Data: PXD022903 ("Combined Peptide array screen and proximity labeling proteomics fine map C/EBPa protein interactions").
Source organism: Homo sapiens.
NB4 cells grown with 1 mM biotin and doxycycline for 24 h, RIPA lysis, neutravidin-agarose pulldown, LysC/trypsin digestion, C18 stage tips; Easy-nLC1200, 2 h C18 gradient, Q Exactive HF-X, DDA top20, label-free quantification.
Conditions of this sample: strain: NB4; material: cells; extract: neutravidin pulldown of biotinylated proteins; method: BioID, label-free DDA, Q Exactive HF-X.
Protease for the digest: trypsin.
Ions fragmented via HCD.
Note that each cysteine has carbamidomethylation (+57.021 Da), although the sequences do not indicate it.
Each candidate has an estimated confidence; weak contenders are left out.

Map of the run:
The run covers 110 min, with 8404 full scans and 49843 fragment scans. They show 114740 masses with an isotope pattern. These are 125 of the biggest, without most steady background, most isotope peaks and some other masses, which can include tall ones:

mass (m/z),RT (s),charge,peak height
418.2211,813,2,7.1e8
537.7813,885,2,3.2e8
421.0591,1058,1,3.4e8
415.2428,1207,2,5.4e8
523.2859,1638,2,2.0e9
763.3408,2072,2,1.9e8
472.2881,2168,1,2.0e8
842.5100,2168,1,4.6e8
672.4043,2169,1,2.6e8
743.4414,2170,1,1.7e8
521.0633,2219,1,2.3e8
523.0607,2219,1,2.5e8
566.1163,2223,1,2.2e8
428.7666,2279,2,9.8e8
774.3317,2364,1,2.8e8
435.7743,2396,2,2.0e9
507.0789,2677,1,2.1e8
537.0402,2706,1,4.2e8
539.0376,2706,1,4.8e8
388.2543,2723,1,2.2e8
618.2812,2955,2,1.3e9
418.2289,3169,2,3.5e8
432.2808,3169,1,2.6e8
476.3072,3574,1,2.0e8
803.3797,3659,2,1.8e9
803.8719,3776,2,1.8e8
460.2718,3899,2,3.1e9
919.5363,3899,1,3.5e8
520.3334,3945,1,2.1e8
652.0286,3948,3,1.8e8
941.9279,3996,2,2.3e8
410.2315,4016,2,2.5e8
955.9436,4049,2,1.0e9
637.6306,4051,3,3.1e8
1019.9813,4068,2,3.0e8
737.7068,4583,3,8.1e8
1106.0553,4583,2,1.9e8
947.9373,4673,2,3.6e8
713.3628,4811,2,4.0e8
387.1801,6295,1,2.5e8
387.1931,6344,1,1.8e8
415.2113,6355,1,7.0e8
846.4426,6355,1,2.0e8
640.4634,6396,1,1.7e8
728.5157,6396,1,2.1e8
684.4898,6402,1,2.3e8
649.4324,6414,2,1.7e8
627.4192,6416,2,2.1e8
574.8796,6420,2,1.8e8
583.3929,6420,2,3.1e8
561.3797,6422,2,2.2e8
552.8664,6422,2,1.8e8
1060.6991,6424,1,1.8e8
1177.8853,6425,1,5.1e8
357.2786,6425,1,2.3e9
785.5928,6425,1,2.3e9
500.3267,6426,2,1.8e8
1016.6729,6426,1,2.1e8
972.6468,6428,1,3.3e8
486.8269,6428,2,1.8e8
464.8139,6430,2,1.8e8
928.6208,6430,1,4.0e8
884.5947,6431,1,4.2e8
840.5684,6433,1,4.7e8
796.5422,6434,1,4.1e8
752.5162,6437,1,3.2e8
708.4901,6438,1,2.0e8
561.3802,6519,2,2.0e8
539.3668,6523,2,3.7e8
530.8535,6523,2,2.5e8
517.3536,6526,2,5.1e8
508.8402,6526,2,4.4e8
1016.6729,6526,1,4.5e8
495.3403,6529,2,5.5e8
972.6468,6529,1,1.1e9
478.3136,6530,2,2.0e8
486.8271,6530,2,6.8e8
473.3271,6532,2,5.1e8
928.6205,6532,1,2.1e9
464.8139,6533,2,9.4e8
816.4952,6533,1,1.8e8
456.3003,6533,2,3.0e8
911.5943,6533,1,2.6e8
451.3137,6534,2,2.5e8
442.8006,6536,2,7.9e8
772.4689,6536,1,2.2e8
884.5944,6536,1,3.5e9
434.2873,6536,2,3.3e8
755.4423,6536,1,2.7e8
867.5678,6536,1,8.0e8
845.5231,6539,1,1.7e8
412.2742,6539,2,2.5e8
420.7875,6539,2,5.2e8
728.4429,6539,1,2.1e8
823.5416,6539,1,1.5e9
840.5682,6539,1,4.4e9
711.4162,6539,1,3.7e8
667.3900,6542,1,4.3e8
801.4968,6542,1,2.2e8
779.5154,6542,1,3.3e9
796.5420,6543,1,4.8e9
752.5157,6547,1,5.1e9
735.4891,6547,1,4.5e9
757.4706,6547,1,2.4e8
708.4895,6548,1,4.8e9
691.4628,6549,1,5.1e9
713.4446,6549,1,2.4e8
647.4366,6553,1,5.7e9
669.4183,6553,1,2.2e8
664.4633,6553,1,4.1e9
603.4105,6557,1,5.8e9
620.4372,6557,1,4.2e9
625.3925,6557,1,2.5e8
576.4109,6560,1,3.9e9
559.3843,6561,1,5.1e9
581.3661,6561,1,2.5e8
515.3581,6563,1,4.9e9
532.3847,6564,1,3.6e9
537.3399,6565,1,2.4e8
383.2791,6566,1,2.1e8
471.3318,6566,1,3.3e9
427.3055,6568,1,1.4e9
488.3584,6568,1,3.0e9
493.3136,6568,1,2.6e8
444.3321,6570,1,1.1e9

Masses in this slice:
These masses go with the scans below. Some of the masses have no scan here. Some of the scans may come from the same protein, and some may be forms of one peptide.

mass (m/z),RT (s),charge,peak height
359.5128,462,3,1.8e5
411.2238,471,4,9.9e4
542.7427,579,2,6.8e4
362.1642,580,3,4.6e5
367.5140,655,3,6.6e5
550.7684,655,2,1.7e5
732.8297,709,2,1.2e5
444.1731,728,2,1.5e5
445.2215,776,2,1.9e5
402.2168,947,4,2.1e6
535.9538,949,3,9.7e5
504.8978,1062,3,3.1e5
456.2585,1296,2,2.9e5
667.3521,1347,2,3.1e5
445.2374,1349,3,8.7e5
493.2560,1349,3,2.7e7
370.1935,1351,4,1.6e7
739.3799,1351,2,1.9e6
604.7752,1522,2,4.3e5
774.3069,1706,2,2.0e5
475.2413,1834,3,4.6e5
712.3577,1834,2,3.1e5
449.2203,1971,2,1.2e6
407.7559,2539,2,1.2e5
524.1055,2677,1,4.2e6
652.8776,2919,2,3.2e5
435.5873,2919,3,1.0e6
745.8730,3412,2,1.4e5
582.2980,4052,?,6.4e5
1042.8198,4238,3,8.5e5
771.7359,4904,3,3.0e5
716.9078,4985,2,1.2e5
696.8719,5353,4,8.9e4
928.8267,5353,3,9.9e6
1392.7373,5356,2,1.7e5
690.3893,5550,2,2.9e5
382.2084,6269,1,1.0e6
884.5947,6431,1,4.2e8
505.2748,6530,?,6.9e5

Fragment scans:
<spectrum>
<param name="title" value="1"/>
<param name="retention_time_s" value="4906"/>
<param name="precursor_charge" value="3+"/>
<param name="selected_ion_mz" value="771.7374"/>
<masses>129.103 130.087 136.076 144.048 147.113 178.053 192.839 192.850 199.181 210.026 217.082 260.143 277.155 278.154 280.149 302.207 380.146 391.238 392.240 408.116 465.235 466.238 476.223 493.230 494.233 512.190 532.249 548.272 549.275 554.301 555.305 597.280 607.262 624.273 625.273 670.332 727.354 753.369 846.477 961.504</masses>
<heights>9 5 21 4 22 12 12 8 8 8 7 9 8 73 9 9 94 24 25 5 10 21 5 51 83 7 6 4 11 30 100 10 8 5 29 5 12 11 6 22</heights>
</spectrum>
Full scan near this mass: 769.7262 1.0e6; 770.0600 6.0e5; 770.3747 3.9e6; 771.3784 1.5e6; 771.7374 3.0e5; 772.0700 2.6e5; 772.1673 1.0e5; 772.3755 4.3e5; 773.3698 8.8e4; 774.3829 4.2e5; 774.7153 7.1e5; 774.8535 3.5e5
Assignments: none made
Putative IDs: none found

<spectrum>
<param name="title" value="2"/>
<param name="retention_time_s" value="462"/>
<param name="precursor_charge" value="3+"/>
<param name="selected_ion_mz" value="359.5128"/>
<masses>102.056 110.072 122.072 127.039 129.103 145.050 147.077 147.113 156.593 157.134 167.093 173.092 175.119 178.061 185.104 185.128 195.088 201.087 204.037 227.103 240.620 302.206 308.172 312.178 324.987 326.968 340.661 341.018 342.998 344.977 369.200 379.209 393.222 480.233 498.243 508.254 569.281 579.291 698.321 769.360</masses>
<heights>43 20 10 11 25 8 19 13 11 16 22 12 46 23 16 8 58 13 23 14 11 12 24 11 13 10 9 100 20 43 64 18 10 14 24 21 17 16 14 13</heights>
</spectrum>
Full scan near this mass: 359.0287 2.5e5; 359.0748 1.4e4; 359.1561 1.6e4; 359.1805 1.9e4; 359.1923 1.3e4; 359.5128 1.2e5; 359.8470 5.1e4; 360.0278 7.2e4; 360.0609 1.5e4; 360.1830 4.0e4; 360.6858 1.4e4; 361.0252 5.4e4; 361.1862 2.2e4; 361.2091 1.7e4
Assignments: 369.20 y3+ | 195.09 b2+ | 175.12 y1+ | 102.06 Imm-E | 498.24 y4+ | 308.17 b3+ | 167.09 a2+ | 508.25 b5+ | 110.07 Imm-H | 379.21 b4+ | 569.28 y5+ | 185.10 y3++ | 157.13 int(LA-CO) | 579.29 b6+ | 698.32 y6+ | 480.23 y4-H2O+ | 201.09 int(AE) | 769.36 y7+ | 173.09 int(AE-CO) | 156.59 y2++ | 312.18 y2+ | 240.62 y4-H2O++ | 340.66 y6-H2O++ | 185.13 int(LA)
Putative IDs: {"GHLAEAEGHR": "99%"}

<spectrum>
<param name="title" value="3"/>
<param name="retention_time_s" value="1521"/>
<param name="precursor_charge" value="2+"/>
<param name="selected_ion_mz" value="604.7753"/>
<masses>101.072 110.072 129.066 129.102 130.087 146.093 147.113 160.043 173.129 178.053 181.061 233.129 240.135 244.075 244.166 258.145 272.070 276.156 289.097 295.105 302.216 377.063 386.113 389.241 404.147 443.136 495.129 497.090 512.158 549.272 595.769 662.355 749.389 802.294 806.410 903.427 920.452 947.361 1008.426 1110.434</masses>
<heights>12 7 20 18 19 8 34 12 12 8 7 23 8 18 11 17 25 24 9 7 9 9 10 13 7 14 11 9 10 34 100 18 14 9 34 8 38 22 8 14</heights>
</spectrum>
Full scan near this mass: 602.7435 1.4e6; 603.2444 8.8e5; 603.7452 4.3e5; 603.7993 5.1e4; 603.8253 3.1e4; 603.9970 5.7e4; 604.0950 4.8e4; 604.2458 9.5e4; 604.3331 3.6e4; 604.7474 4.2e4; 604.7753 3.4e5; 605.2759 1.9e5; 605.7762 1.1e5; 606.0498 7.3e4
Assignments: 595.77 parent-H2O++ | 920.45 y8+ | 147.11 y1+ | 549.27 y4+ | 806.41 y7+ | 272.07 b2-NH3+ | 276.16 y2+ | 130.09 y1-NH3+ | 662.36 y5+ | 129.10 y1-H2O+ | 258.15 y2-H2O+ | 749.39 y6+ | 443.14 b4-NH3+ | 389.24 y3+ | 101.07 a1+ | 386.11 b3-NH3+ | 802.29 b7-H2O+ | 289.10 b2+ | 903.43 y8-NH3+
Putative IDs: {"QCNGSLCLEK": "99%"}

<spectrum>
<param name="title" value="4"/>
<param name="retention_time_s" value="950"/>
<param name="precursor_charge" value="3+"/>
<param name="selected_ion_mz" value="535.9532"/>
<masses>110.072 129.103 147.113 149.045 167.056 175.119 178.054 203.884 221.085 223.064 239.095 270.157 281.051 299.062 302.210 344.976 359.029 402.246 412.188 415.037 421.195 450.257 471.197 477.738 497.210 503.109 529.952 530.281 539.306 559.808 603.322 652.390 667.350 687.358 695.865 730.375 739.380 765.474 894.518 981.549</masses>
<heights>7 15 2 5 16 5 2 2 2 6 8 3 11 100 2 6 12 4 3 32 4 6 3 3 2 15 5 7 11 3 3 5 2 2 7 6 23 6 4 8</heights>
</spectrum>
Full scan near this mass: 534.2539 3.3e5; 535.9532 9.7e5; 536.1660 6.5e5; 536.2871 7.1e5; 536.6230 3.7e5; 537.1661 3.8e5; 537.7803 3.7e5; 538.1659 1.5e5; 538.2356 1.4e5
Assignments: 739.38 y14++ | 539.31 y4+ | 981.55 y8+ | 695.87 y13++ | 530.28 parent-NH3+++ | 110.07 Imm-H | 765.47 y6+ | 730.38 y14-H2O++ | 652.39 y5+ | 175.12 y1+ | 529.95 parent-H2O+++ | 421.20 b9++ | 894.52 y7+ | 402.25 y3+ | 270.16 y4++ | 477.74 b10++ | 603.32 y10++ | 559.81 y9++ | 412.19 b9-H2O++ | 667.35 y12++ | 687.36 y13-NH3++
Putative IDs: {"KSGGASHSELIHNLR": "99%"}

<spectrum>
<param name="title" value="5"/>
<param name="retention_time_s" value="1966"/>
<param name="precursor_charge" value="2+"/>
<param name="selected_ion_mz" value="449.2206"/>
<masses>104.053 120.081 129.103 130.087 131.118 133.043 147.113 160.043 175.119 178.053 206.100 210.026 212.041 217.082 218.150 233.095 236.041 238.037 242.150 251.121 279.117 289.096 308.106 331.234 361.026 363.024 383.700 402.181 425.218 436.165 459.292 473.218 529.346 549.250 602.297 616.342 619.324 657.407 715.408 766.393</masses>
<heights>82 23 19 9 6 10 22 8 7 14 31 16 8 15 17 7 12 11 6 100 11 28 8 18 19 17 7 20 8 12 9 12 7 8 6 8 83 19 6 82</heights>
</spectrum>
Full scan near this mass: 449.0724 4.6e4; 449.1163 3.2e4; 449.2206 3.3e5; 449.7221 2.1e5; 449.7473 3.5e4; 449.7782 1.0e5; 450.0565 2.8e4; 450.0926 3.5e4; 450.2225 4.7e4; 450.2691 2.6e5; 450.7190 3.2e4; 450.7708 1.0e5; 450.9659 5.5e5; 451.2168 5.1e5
Assignments: 251.12 a2+ | 619.32 y5+ | 104.05 Imm-M | 766.39 y6+ | 289.10 int(CQ) | 120.08 Imm-F | 147.11 y1+ | 402.18 int(CQL) | 129.10 y1-H2O+ | 331.23 y3+ | 218.15 y2+ | 436.17 int(FCQ) | 473.22 int(CQLA) | 279.12 b2+ | 133.04 Imm-C(cam) | 130.09 y1-NH3+ | 459.29 y4+ | 549.25 int(FCQL) | 308.11 int(FC) | 383.70 y6++ | 602.30 y5-NH3+ | 242.15 int(QL)
Putative IDs: {"MFCQLAK": "99%"}

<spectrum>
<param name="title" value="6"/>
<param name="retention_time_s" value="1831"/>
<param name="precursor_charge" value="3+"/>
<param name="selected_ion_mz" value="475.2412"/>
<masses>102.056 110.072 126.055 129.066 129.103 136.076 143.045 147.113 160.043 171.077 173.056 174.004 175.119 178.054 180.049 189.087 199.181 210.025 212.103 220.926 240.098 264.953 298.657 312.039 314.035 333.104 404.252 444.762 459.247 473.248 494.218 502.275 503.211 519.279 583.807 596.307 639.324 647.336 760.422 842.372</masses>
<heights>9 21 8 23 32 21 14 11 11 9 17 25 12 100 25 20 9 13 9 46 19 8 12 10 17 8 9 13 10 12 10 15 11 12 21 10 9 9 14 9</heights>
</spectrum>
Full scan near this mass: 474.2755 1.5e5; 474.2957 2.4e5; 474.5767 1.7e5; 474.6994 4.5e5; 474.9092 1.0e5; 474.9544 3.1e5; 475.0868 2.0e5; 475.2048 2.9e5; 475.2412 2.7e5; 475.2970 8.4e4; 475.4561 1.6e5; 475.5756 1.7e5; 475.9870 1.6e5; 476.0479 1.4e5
Assignments: 129.10 y1-H2O+ | 583.81 y10++ | 136.08 Imm-Y | 240.10 b2-H2O+ | 502.28 y9++ | 760.42 y7+ | 444.76 y8++ | 519.28 y5+ | 147.11 y1+ | 102.06 a1+ | 639.32 y11-NH3++ | 404.25 y4+ | 647.34 y6+
Putative IDs: {"EQYDKLQDGSIK": "99%"}

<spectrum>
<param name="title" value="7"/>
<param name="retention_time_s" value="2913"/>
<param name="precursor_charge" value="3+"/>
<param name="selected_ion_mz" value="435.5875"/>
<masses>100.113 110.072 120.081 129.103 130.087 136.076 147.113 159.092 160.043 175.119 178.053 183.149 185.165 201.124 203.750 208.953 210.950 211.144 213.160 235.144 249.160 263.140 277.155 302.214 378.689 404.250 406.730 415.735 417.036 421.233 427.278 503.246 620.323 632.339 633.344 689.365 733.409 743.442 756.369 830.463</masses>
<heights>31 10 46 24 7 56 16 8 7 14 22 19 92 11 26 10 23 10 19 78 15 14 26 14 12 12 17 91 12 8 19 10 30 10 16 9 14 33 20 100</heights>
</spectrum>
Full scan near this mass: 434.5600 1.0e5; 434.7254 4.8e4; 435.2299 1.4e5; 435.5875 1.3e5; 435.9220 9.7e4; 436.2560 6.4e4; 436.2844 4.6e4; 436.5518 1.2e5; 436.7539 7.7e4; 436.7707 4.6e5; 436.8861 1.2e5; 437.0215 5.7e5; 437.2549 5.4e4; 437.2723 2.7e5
Assignments: 830.46 y7+ | 185.17 a2+ | 415.74 y7++ | 235.14 int(YV-CO) | 136.08 Imm-Y | 620.32 y5+ | 277.16 int(IY) | 129.10 y1-H2O+ | 183.15 int(PL-CO) | 213.16 b2+ | 406.73 y7-H2O++ | 147.11 y1+ | 249.16 int(IY-CO) | 733.41 y6+ | 263.14 int(YV) | 404.25 y3+ | 211.14 int(PL) | 130.09 y1-NH3+
Putative IDs: {"VIYVPLTDKEK": "99%"}

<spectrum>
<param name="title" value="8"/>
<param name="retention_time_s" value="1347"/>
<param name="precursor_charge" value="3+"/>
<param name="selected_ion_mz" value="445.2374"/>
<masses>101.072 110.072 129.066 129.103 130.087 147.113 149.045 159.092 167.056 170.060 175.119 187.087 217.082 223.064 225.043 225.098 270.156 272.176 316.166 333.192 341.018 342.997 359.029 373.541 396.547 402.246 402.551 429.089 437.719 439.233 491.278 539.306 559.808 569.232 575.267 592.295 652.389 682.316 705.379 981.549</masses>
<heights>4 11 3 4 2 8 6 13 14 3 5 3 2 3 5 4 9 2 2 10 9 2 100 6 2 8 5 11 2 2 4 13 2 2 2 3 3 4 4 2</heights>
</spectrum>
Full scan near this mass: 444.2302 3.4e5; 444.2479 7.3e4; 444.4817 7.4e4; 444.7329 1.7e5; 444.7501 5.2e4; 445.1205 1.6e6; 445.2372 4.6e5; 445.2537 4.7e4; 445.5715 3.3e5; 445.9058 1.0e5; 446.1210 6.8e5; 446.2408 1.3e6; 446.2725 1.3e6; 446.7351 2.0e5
Against scan 4, the neutral mass is about 272.15 Da lighter. The peaks in common include scan 4's y1+, y3+, y4+, y4++, y5+, y8+ and y9++.
Assignments: 539.31 y4+ | 110.07 Imm-H | 270.16 y4++ | 402.25 y3+ | 373.54 y9+++ | 175.12 y1+ | 402.55 y10+++ | 682.32 b7+ | 101.07 a2+ | 491.28 y8++ | 129.07 b2+ | 652.39 y5+ | 569.23 b6+ | 981.55 y8+ | 559.81 y9++ | 439.23 parent-H2O+++
Putative IDs: {"GASHSELIHNLR": "99%"}

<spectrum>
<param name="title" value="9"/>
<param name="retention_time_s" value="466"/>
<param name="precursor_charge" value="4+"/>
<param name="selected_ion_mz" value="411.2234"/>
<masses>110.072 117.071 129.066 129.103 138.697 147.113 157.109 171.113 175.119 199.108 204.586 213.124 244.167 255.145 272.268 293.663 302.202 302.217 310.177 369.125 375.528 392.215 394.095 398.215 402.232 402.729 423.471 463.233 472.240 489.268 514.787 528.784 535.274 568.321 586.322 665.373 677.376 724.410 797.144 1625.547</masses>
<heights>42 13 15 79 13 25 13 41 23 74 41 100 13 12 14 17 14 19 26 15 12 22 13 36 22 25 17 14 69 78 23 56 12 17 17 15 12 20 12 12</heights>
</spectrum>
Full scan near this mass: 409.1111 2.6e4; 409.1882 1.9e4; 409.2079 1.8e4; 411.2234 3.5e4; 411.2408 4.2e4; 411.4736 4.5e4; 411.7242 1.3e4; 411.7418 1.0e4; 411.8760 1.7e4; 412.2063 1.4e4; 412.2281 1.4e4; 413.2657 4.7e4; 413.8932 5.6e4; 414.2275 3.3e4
Assignments: 129.10 b2++ | 489.27 y5+ | 472.24 b8++ | 528.78 b9++ | 110.07 Imm-H | 147.11 y1+ | 392.22 y4+ | 293.66 y6++ | 586.32 y6+ | 463.23 b8-H2O++ | 677.38 b6+
Putative IDs: {"KKGEPHHELPPGSTK": "99%"}

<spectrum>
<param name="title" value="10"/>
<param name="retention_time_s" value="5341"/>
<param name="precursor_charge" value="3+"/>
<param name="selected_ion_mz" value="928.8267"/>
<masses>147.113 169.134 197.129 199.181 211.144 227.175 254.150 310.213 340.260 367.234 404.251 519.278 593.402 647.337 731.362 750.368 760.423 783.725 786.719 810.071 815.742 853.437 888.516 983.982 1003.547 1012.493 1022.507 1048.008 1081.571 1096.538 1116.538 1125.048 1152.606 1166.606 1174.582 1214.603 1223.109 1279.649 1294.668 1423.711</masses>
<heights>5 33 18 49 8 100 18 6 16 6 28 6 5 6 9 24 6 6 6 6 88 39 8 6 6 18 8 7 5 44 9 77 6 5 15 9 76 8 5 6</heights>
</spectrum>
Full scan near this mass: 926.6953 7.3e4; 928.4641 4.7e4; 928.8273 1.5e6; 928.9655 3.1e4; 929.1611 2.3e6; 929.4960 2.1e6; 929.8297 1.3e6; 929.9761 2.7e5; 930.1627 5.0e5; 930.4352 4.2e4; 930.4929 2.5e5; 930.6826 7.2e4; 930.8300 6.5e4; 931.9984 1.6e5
Compared with scan 6, this peptide measures about 1360.76 Da heavier. Recurring here: scan 6's y1+, y4+, y5+, y6+ and y7+.
Assignments: 227.18 b2+ | 815.74 y23+++ | 1125.05 y21++ | 1223.11 y23++ | 199.18 a2+ | 1096.54 y20++ | 853.44 y24+++ | 169.13 int(PV-CO) | 404.25 y4+ | 197.13 int(PV) | 1012.49 y18++ | 254.15 int(PVG) | 340.26 b3+ | 1174.58 y22++ | 1214.60 y23-NH3++ | 1116.54 y21-NH3++ | 888.52 y8+ | 1279.65 y24++ | 211.14 int(LP) | 1048.01 y19++ | 310.21 int(LPV) | 983.98 y17++ | 760.42 y7+ | 647.34 y6+ | 367.23 int(LPVG) | 1423.71 y12+ | 1003.55 y9+ | 519.28 y5+ | 147.11 y1+ | 1166.61 y10+ | 593.40 b6+ | 1294.67 y11+
Putative IDs: {"LILPVGPAGGNQMLEQYDKLQDGSIK": "99%"}

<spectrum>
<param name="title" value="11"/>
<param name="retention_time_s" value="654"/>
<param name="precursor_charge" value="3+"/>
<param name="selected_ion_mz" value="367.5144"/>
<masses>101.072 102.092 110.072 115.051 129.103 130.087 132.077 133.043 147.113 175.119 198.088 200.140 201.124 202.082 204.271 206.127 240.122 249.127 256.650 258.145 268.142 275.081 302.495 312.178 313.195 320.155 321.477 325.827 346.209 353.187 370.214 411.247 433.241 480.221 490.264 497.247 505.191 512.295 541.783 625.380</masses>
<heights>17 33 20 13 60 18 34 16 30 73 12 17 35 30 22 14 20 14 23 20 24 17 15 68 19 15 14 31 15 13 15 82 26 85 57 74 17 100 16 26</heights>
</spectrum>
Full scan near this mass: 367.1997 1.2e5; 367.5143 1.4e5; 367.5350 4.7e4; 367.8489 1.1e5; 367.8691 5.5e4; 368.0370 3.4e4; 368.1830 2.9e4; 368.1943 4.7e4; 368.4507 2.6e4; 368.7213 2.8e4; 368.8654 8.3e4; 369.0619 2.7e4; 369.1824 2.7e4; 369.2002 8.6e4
Assignments: 512.30 y4+ | 411.25 y3+ | 175.12 y1+ | 312.18 y2+ | 625.38 y5+ | 256.65 y4++ | 110.07 Imm-H | 313.20 y5++ | 275.08 b2+ | 133.04 Imm-C(cam) | 370.21 y6++ | 206.13 y3++
Putative IDs: {"NCSNLTVHR": "99%"}

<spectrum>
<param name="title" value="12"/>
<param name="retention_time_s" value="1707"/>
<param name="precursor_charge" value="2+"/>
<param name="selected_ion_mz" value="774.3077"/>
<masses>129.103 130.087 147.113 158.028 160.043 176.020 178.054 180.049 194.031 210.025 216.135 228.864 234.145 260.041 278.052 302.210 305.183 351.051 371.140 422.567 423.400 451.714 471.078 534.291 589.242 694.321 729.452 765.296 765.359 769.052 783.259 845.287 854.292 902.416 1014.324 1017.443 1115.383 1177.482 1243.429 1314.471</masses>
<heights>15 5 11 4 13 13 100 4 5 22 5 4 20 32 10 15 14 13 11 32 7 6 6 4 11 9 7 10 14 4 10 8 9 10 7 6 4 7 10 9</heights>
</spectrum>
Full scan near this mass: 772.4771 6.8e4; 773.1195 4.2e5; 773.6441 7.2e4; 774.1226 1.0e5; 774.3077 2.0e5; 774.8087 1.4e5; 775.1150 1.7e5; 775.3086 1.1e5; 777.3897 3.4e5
Assignments: 234.15 y2+ | 129.10 y1-H2O+ | 765.36 y7+ | 305.18 y3+ | 589.24 y10++ | 371.14 b3+ | 147.11 y1+ | 765.30 parent-H2O++ | 783.26 b6+ | 902.42 y8+ | 1243.43 b10+ | 854.29 b7+ | 694.32 y6+ | 1314.47 b11+ | 1014.32 b8+ | 1177.48 y10+ | 451.71 y8++ | 1017.44 y9+ | 216.14 y2-H2O+ | 130.09 y1-NH3+ | 1115.38 b9+ | 534.29 y5+
Putative IDs: {"CN(-nh3)LCDHACTQASK": "75%"}

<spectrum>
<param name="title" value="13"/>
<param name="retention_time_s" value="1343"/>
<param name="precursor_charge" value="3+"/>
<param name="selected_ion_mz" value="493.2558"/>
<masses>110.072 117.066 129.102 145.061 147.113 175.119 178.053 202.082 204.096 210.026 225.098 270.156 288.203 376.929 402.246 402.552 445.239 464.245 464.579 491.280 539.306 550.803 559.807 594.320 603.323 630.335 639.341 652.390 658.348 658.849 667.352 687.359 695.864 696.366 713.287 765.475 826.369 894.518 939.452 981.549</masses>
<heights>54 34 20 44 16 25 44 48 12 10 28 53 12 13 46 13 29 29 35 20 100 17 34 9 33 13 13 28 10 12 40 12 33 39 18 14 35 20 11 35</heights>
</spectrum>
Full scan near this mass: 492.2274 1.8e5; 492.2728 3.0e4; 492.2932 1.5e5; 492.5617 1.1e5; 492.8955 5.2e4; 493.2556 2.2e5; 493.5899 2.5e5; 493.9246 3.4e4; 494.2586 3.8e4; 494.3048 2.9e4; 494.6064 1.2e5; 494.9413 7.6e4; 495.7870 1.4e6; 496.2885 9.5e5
Compared with scan 4, this peptide measures about 128.09 Da lighter. Shared peaks include that scan's y5+, y6+, y7+, y8+, y9++, y10++, y12++ and y13++.
Assignments: 539.31 y4+ | 110.07 Imm-H | 270.16 y4++ | 202.08 b3+ | 402.25 y3+ | 145.06 b2+ | 667.35 y12++ | 696.37 y13++ M+1 | 826.37 b9+ | 981.55 y8+ | 464.58 y13+++ M+1 | 117.07 a2+ | 559.81 y9++ | 695.86 y13++ | 603.32 y10++ | 445.24 y12+++ | 464.25 y13+++ | 652.39 y5+ | 225.10 int(SH) | 175.12 y1+ | 894.52 y7+ | 491.28 y8++ | 713.29 b8+ | 550.80 y9-H2O++ | 765.48 y6+ | 630.34 y11-NH3++ | 658.85 y12-H2O++ M+1 | 288.20 y2+ | 939.45 b10+ | 658.35 y12-H2O++ | 594.32 y10-H2O++
Putative IDs: {"SGGASHSELIHNLR": "99%"}

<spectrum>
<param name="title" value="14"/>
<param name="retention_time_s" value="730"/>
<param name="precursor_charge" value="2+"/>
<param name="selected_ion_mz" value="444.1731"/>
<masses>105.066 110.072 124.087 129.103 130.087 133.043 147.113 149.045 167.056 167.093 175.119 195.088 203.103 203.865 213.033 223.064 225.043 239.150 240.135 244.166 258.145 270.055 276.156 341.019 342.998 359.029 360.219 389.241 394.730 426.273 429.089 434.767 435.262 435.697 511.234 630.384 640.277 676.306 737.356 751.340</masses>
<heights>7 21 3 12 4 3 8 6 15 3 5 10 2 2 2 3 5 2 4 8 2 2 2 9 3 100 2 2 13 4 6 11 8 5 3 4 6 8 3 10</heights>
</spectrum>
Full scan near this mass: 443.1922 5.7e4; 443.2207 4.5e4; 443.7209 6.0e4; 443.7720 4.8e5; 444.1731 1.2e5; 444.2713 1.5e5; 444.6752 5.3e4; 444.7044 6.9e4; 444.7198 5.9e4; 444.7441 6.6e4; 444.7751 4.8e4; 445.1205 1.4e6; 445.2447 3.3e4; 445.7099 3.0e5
Assignments: 129.10 y1-H2O+ | 147.11 y1+ | 640.28 y5+ | 130.09 y1-NH3+ | 511.23 y4+ | 133.04 Imm-C(cam)
Putative IDs: {"SCEFCGK": "90%"}

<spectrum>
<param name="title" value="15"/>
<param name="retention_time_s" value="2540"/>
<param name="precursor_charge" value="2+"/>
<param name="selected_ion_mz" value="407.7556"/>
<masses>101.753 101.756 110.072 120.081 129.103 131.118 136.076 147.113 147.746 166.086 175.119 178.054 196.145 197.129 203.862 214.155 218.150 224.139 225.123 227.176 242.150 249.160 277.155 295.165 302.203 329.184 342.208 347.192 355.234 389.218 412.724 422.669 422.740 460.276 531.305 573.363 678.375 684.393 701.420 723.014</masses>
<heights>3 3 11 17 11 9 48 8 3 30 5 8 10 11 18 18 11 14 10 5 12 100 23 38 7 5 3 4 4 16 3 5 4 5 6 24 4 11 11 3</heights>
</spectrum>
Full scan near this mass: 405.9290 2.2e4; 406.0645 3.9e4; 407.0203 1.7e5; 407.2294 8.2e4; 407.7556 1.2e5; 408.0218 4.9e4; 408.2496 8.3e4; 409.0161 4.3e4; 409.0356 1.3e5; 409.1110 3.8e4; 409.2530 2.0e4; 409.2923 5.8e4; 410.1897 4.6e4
Assignments: 573.36 y5+ | 214.16 a2+ | 224.14 b2-H2O+ | 242.15 b2+ | 129.10 y1-H2O+ | 218.15 y2+ | 684.39 y6-NH3+ | 701.42 y6+ | 225.12 b2-NH3+ | 147.11 y1+ | 329.18 y3-H2O+ | 460.28 y4+ | 355.23 b3+ | 347.19 y3+ | 342.21 y6-H2O++
Putative IDs: {"IQLLEAK": "99%"}

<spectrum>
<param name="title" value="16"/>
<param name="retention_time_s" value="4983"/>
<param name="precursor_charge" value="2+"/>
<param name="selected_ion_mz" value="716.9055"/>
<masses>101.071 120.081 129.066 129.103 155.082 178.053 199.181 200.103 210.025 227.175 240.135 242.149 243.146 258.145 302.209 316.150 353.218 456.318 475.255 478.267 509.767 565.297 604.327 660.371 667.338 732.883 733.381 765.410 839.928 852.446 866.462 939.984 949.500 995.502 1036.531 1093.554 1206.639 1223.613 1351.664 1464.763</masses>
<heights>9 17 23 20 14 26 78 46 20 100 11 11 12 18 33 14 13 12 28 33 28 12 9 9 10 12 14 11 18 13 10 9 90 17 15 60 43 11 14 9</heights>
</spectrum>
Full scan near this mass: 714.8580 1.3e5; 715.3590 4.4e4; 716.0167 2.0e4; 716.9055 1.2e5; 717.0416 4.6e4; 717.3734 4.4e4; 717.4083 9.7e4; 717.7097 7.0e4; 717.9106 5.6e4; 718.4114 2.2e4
Assignments: 227.18 b2+ | 949.50 y9+ | 199.18 a2+ | 1093.55 y11+ | 1206.64 y12+ | 478.27 y4+ | 475.26 y9++ | 509.77 y10-H2O++ | 129.10 y1-H2O+ | 258.15 int(LGS) | 120.08 Imm-F | 1036.53 y10+ | 852.45 y8+ | 565.30 y5+ | 765.41 y7+ | 240.14 int(LGS-H2O) | 660.37 y13++
Putative IDs: {"LLLGSPSSLSPFSK": "99%"}
Apparently also in the isolation window: AGAASLDVIQEVEYVKEEAK, 3+, precursor 717.04. Ions: 129.07 b2+ | 200.10 b3+ | 604.33 y5+ | 866.46 y7+ | 995.50 y8+ | 1223.61 y10+ | 1464.76 y12+

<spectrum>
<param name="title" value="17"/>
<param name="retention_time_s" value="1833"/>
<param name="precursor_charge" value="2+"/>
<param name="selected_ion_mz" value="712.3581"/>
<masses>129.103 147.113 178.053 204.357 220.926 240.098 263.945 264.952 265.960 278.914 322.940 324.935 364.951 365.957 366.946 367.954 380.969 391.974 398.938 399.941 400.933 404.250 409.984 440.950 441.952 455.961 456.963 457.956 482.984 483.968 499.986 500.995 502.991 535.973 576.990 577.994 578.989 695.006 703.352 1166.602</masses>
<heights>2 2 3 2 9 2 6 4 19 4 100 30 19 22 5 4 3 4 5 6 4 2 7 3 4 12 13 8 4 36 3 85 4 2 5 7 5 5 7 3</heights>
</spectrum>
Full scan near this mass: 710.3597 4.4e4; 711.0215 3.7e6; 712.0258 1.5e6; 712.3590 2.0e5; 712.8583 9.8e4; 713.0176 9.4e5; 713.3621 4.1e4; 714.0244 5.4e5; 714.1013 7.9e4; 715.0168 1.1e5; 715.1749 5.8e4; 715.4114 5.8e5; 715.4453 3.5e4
Relative to scan 10, the neutral mass is about 1360.76 Da lighter. Recurring here: that scan's y1+, y4+ and y10+.
Assignments: 703.35 parent-H2O++ | 1166.60 y10+ | 147.11 y1+ | 404.25 y4+ | 240.10 b2-H2O+ | 129.10 y1-H2O+
Putative IDs: {"EQYDKLQDGSIK": "60%"}

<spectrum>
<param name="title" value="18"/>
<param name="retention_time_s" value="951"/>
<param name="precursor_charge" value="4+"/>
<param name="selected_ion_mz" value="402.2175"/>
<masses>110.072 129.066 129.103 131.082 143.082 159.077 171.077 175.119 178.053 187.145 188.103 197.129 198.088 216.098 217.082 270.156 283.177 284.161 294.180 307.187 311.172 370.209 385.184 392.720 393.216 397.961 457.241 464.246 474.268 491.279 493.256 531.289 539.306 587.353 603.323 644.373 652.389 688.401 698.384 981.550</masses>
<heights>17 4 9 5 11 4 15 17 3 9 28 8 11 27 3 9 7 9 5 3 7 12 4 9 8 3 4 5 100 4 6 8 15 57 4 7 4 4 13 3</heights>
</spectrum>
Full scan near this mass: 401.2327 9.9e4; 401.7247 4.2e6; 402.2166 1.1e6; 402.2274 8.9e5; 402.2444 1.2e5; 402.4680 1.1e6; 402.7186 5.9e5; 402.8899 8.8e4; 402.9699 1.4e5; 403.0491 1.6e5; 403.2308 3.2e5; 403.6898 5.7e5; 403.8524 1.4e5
The same neutral mass as scan 4, at another charge and at about the same time. Recurring here: scan 4's y1+, y4+, y4++, y5+, y8+ and y10++.
Assignments: 175.12 y1+ | 110.07 Imm-H | 539.31 y4+ | 270.16 y4++ | 493.26 y14+++ | 464.25 y13+++ | 652.39 y5+ | 491.28 y8++ | 603.32 y10++ | 981.55 y8+ | 397.96 parent-NH3++++
Putative IDs: {"KSGGASHSELIHNLR": "99%"}

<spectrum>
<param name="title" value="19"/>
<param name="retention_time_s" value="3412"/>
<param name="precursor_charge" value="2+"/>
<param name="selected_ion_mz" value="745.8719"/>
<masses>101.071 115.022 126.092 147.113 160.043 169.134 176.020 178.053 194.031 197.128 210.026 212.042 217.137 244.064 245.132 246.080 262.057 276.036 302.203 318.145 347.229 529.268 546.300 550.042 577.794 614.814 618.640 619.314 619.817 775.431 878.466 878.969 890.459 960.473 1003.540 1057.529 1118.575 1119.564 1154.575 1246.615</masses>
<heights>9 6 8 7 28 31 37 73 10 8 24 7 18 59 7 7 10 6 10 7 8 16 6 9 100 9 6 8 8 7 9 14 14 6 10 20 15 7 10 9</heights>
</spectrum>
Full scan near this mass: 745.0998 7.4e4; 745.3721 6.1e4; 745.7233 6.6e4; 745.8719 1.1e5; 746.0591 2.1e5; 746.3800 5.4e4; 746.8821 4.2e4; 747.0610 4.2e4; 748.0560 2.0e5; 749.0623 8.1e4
Assignments: 577.79 y12++ | 1057.53 y11+ | 529.27 y11++ | 1154.58 y12+ | 619.82 y13-H2O++ M+1 | 619.31 y13-H2O++ | 318.15 b3-H2O+ | 546.30 y6+ | 960.47 y10+
Putative IDs: {"FSTPPGELDGGISGR with an M+1 precursor": "85%"}

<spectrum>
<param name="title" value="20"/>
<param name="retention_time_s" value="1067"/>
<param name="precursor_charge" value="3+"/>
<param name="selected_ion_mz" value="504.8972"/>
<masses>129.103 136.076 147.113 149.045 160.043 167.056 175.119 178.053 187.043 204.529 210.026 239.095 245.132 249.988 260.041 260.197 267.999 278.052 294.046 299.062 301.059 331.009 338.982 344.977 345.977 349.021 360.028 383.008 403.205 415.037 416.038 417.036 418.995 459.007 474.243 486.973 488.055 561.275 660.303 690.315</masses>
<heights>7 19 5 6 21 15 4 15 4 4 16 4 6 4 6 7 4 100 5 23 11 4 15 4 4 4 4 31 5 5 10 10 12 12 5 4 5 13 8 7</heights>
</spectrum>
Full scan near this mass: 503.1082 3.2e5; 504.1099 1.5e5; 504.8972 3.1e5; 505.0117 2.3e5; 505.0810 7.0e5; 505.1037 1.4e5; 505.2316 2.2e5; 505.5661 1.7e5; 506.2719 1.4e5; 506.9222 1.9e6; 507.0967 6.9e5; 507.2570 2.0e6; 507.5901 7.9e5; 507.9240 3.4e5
Assignments: 136.08 Imm-Y | 561.28 y5+ | 660.30 b6+ | 690.32 y6+ | 403.21 y3+ | 474.24 y4+ | 175.12 y1+
Putative IDs: {"KVEGDMYESANNR": "90%"}

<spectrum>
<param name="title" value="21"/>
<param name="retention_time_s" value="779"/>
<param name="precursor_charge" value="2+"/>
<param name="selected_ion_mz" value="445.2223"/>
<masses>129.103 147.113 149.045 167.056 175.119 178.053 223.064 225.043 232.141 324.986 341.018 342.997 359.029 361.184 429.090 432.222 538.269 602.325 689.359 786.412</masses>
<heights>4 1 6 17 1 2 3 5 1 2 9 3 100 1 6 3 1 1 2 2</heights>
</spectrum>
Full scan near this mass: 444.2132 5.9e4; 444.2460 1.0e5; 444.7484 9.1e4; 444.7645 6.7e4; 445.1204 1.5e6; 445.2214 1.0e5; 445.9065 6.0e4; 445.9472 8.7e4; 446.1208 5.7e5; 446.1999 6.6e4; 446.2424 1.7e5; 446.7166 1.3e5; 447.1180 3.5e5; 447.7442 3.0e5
Assignments: 432.22 y4+ | 689.36 y7+ | 232.14 y2+ | 175.12 y1+ | 361.18 y3+ | 602.33 y6+
Putative IDs: {"EASGLAEGR": "90%"}

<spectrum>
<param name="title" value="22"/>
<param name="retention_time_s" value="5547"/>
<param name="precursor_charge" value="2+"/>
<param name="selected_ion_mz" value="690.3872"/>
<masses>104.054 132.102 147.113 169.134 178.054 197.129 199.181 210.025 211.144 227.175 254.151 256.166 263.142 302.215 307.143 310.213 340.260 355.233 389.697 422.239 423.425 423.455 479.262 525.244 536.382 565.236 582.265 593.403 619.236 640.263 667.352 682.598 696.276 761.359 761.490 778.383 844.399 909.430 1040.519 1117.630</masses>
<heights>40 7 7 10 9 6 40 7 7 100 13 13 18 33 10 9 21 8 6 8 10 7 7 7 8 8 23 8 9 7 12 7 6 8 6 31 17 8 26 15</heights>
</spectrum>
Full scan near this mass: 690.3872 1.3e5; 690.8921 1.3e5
Relative to scan 10, the neutral mass is about 1404.70 Da lighter. Shared peaks include scan 10's b2+, b3+ and b6+.
Assignments: 227.18 b2+ | 104.05 Imm-M | 199.18 a2+ | 1040.52 y11+ | 340.26 b3+ | 263.14 y2+ | 844.40 y9+ | 1117.63 b12+ | 254.15 int(PVG) | 169.13 int(PV-CO) | 310.21 int(LPV) | 536.38 b5+ | 593.40 b6+ | 422.24 int(PVGPA) | 211.14 int(LP) | 479.26 int(PVGPAG) | 525.24 int(PAGGNQ) | 132.10 y1+ | 197.13 int(PV) | 761.49 b8+
Putative IDs: {"LILPVGPAGGNQML": "99%"}

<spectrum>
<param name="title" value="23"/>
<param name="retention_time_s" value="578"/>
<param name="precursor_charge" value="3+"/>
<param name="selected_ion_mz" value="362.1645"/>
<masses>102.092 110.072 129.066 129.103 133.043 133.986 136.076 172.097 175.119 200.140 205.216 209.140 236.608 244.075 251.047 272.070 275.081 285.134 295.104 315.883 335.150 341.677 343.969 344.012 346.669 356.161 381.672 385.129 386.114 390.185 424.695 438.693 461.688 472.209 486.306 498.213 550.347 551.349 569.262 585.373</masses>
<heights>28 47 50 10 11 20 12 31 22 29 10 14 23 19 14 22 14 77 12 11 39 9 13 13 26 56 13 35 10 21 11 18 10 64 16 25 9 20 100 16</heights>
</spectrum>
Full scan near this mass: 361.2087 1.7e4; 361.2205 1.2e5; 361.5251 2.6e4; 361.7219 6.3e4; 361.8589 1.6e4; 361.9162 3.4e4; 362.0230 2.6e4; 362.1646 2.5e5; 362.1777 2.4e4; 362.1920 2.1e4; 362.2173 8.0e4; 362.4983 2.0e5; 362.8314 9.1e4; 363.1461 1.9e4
Assignments: 569.26 y4+ | 285.13 y4++ | 472.21 y3+ | 356.16 parent-H2O+++ | 110.07 Imm-H | 335.15 y2+ | 385.13 b3-H2O+ | 498.21 b4-H2O+ | 236.61 y3++ | 175.12 y1+ | 272.07 b2-NH3+ | 390.19 y6-NH3++ | 275.08 int(CN) | 133.04 Imm-C(cam) | 386.11 b3-NH3+ | 341.68 y5++
Putative IDs: {"QCNLPHCR": "99%"}

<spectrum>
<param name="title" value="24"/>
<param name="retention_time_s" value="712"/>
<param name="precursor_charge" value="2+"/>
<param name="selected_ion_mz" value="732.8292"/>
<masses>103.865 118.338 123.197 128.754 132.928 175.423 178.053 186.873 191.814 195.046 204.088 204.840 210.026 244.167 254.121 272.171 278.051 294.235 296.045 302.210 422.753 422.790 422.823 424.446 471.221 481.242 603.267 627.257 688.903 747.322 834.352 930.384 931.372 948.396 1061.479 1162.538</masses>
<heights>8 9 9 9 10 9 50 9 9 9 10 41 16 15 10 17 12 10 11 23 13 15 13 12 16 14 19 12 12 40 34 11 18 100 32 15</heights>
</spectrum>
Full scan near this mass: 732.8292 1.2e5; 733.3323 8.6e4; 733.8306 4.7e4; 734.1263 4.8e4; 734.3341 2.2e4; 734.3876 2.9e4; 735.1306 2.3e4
Assignments: 948.40 y9+ | 747.32 y7+ | 834.35 y8+ | 1061.48 y10+ | 603.27 y5+ | 931.37 y9-NH3+ | 272.17 y2+ | 1162.54 y11+ | 930.38 y9-H2O+
Putative IDs: {"ASGSTLNSGSGNCPR": "99%"}

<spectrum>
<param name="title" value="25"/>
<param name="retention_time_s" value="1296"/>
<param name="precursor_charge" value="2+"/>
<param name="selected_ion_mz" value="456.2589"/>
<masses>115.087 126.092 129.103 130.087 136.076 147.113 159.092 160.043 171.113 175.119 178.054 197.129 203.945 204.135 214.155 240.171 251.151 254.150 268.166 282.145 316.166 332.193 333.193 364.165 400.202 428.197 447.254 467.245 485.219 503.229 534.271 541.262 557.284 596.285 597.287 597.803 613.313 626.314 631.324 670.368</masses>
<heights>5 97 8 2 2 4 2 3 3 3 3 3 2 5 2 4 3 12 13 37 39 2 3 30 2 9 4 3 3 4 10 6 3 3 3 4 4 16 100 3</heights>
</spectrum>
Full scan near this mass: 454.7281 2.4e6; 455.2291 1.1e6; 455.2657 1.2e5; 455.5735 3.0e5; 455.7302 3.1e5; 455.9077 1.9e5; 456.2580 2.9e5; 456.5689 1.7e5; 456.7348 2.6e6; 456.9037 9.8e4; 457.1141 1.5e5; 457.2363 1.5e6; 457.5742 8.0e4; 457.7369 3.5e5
Assignments: 316.17 y2-NH3+ | 129.10 y1-H2O+ | 147.11 y1+ | 447.25 parent-H2O++ | 670.37 y5+ | 557.28 y4+ | 333.19 y2+ | 130.09 y1-NH3+ | 159.09 Imm-W | 214.16 a2+
Putative IDs: {"QIISHWK": "90%"}

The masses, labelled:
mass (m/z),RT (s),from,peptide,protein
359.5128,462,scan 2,GHLAEAEGHR,BCL11A
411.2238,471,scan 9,KKGEPHHELPPGSTK,TP53
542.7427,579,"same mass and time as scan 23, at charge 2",QCNLPHCR,EP300
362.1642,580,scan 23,QCNLPHCR,EP300
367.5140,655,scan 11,NCSNLTVHR,BCL11A (or a close relative)
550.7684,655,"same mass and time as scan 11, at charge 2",NCSNLTVHR,BCL11A (or a close relative)
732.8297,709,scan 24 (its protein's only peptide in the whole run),ASGSTLNSGSGNCPR,DCAF5 (rests on one peptide)
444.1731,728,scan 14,SCEFCGK,BCL11A (or a close relative)
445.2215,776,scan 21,EASGLAEGR,BCL11A
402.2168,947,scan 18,KSGGASHSELIHNLR,PCMT1
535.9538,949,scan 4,KSGGASHSELIHNLR,PCMT1
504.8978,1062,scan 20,KVEGDMYESANNR,EP300
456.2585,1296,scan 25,QIISHWK,EP300 (or a close relative)
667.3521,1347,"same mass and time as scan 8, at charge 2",GASHSELIHNLR,PCMT1
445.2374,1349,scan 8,GASHSELIHNLR,PCMT1
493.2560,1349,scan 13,SGGASHSELIHNLR,PCMT1
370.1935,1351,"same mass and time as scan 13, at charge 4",SGGASHSELIHNLR,PCMT1
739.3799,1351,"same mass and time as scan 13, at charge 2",SGGASHSELIHNLR,PCMT1
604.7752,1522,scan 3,QCNGSLCLEK,BCL11A
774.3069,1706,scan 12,CN(-nh3)LCDHACTQASK (uncertain),"BCL11A, if the peptide is right"
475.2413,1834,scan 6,EQYDKLQDGSIK,PCMT1
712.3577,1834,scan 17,EQYDKLQDGSIK (uncertain),"PCMT1, if the peptide is right"
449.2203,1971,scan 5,MFCQLAK,TP53
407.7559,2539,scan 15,IQLLEAK,PBRM1
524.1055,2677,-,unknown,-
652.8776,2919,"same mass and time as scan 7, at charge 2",VIYVPLTDKEK,PCMT1
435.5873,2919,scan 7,VIYVPLTDKEK,PCMT1
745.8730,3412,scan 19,FSTPPGELDGGISGR with an M+1 precursor,BCL11A
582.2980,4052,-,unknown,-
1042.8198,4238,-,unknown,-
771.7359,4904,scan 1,unknown,-
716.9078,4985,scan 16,LLLGSPSSLSPFSK,BCL11A
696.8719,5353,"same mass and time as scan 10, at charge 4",LILPVGPAGGNQMLEQYDKLQDGSIK,PCMT1
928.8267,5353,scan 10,LILPVGPAGGNQMLEQYDKLQDGSIK,PCMT1
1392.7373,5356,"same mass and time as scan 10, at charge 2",LILPVGPAGGNQMLEQYDKLQDGSIK,PCMT1
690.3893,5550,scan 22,LILPVGPAGGNQML,PCMT1
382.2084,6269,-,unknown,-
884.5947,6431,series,"probably a PEG-type polymer or detergent, one of a series 44.026 Da apart in neutral mass",-
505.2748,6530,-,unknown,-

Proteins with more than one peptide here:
- Scans 2, 3, 11, 14, 16, 19 and 21: 7 peptides of BCL11 transcription factor A (BCL11A, Q9H165). These scans cover residues 70-79, 250-258, 378-384, 573-582, 621-634, 699-713 and 753-761 of its 835 residues. 2 of the peptides could also come from a close relative. Scan 12 may belong here too.
- Scans 4, 6, 7, 8, 10, 13, 18 and 22: 7 peptides of Protein-L-isoaspartate(D-aspartate) O-methyltransferase (PCMT1, P22061). These scans cover residues 4-18, 179-204 and 211-221 of its 227 residues. Scan 17 may belong here too.
- Scans 5 and 9: 2 peptides of Cellular tumor antigen p53 (TP53, P04637). These scans cover residues 133-139 and 291-305 of its 393 residues.
- Scans 20, 23 and 25: 3 peptides of Histone acetyltransferase p300 (EP300, Q09472). These scans cover residues 363-370, 398-404 and 614-626 of its 2414 residues. 1 of the peptides could also come from a close relative.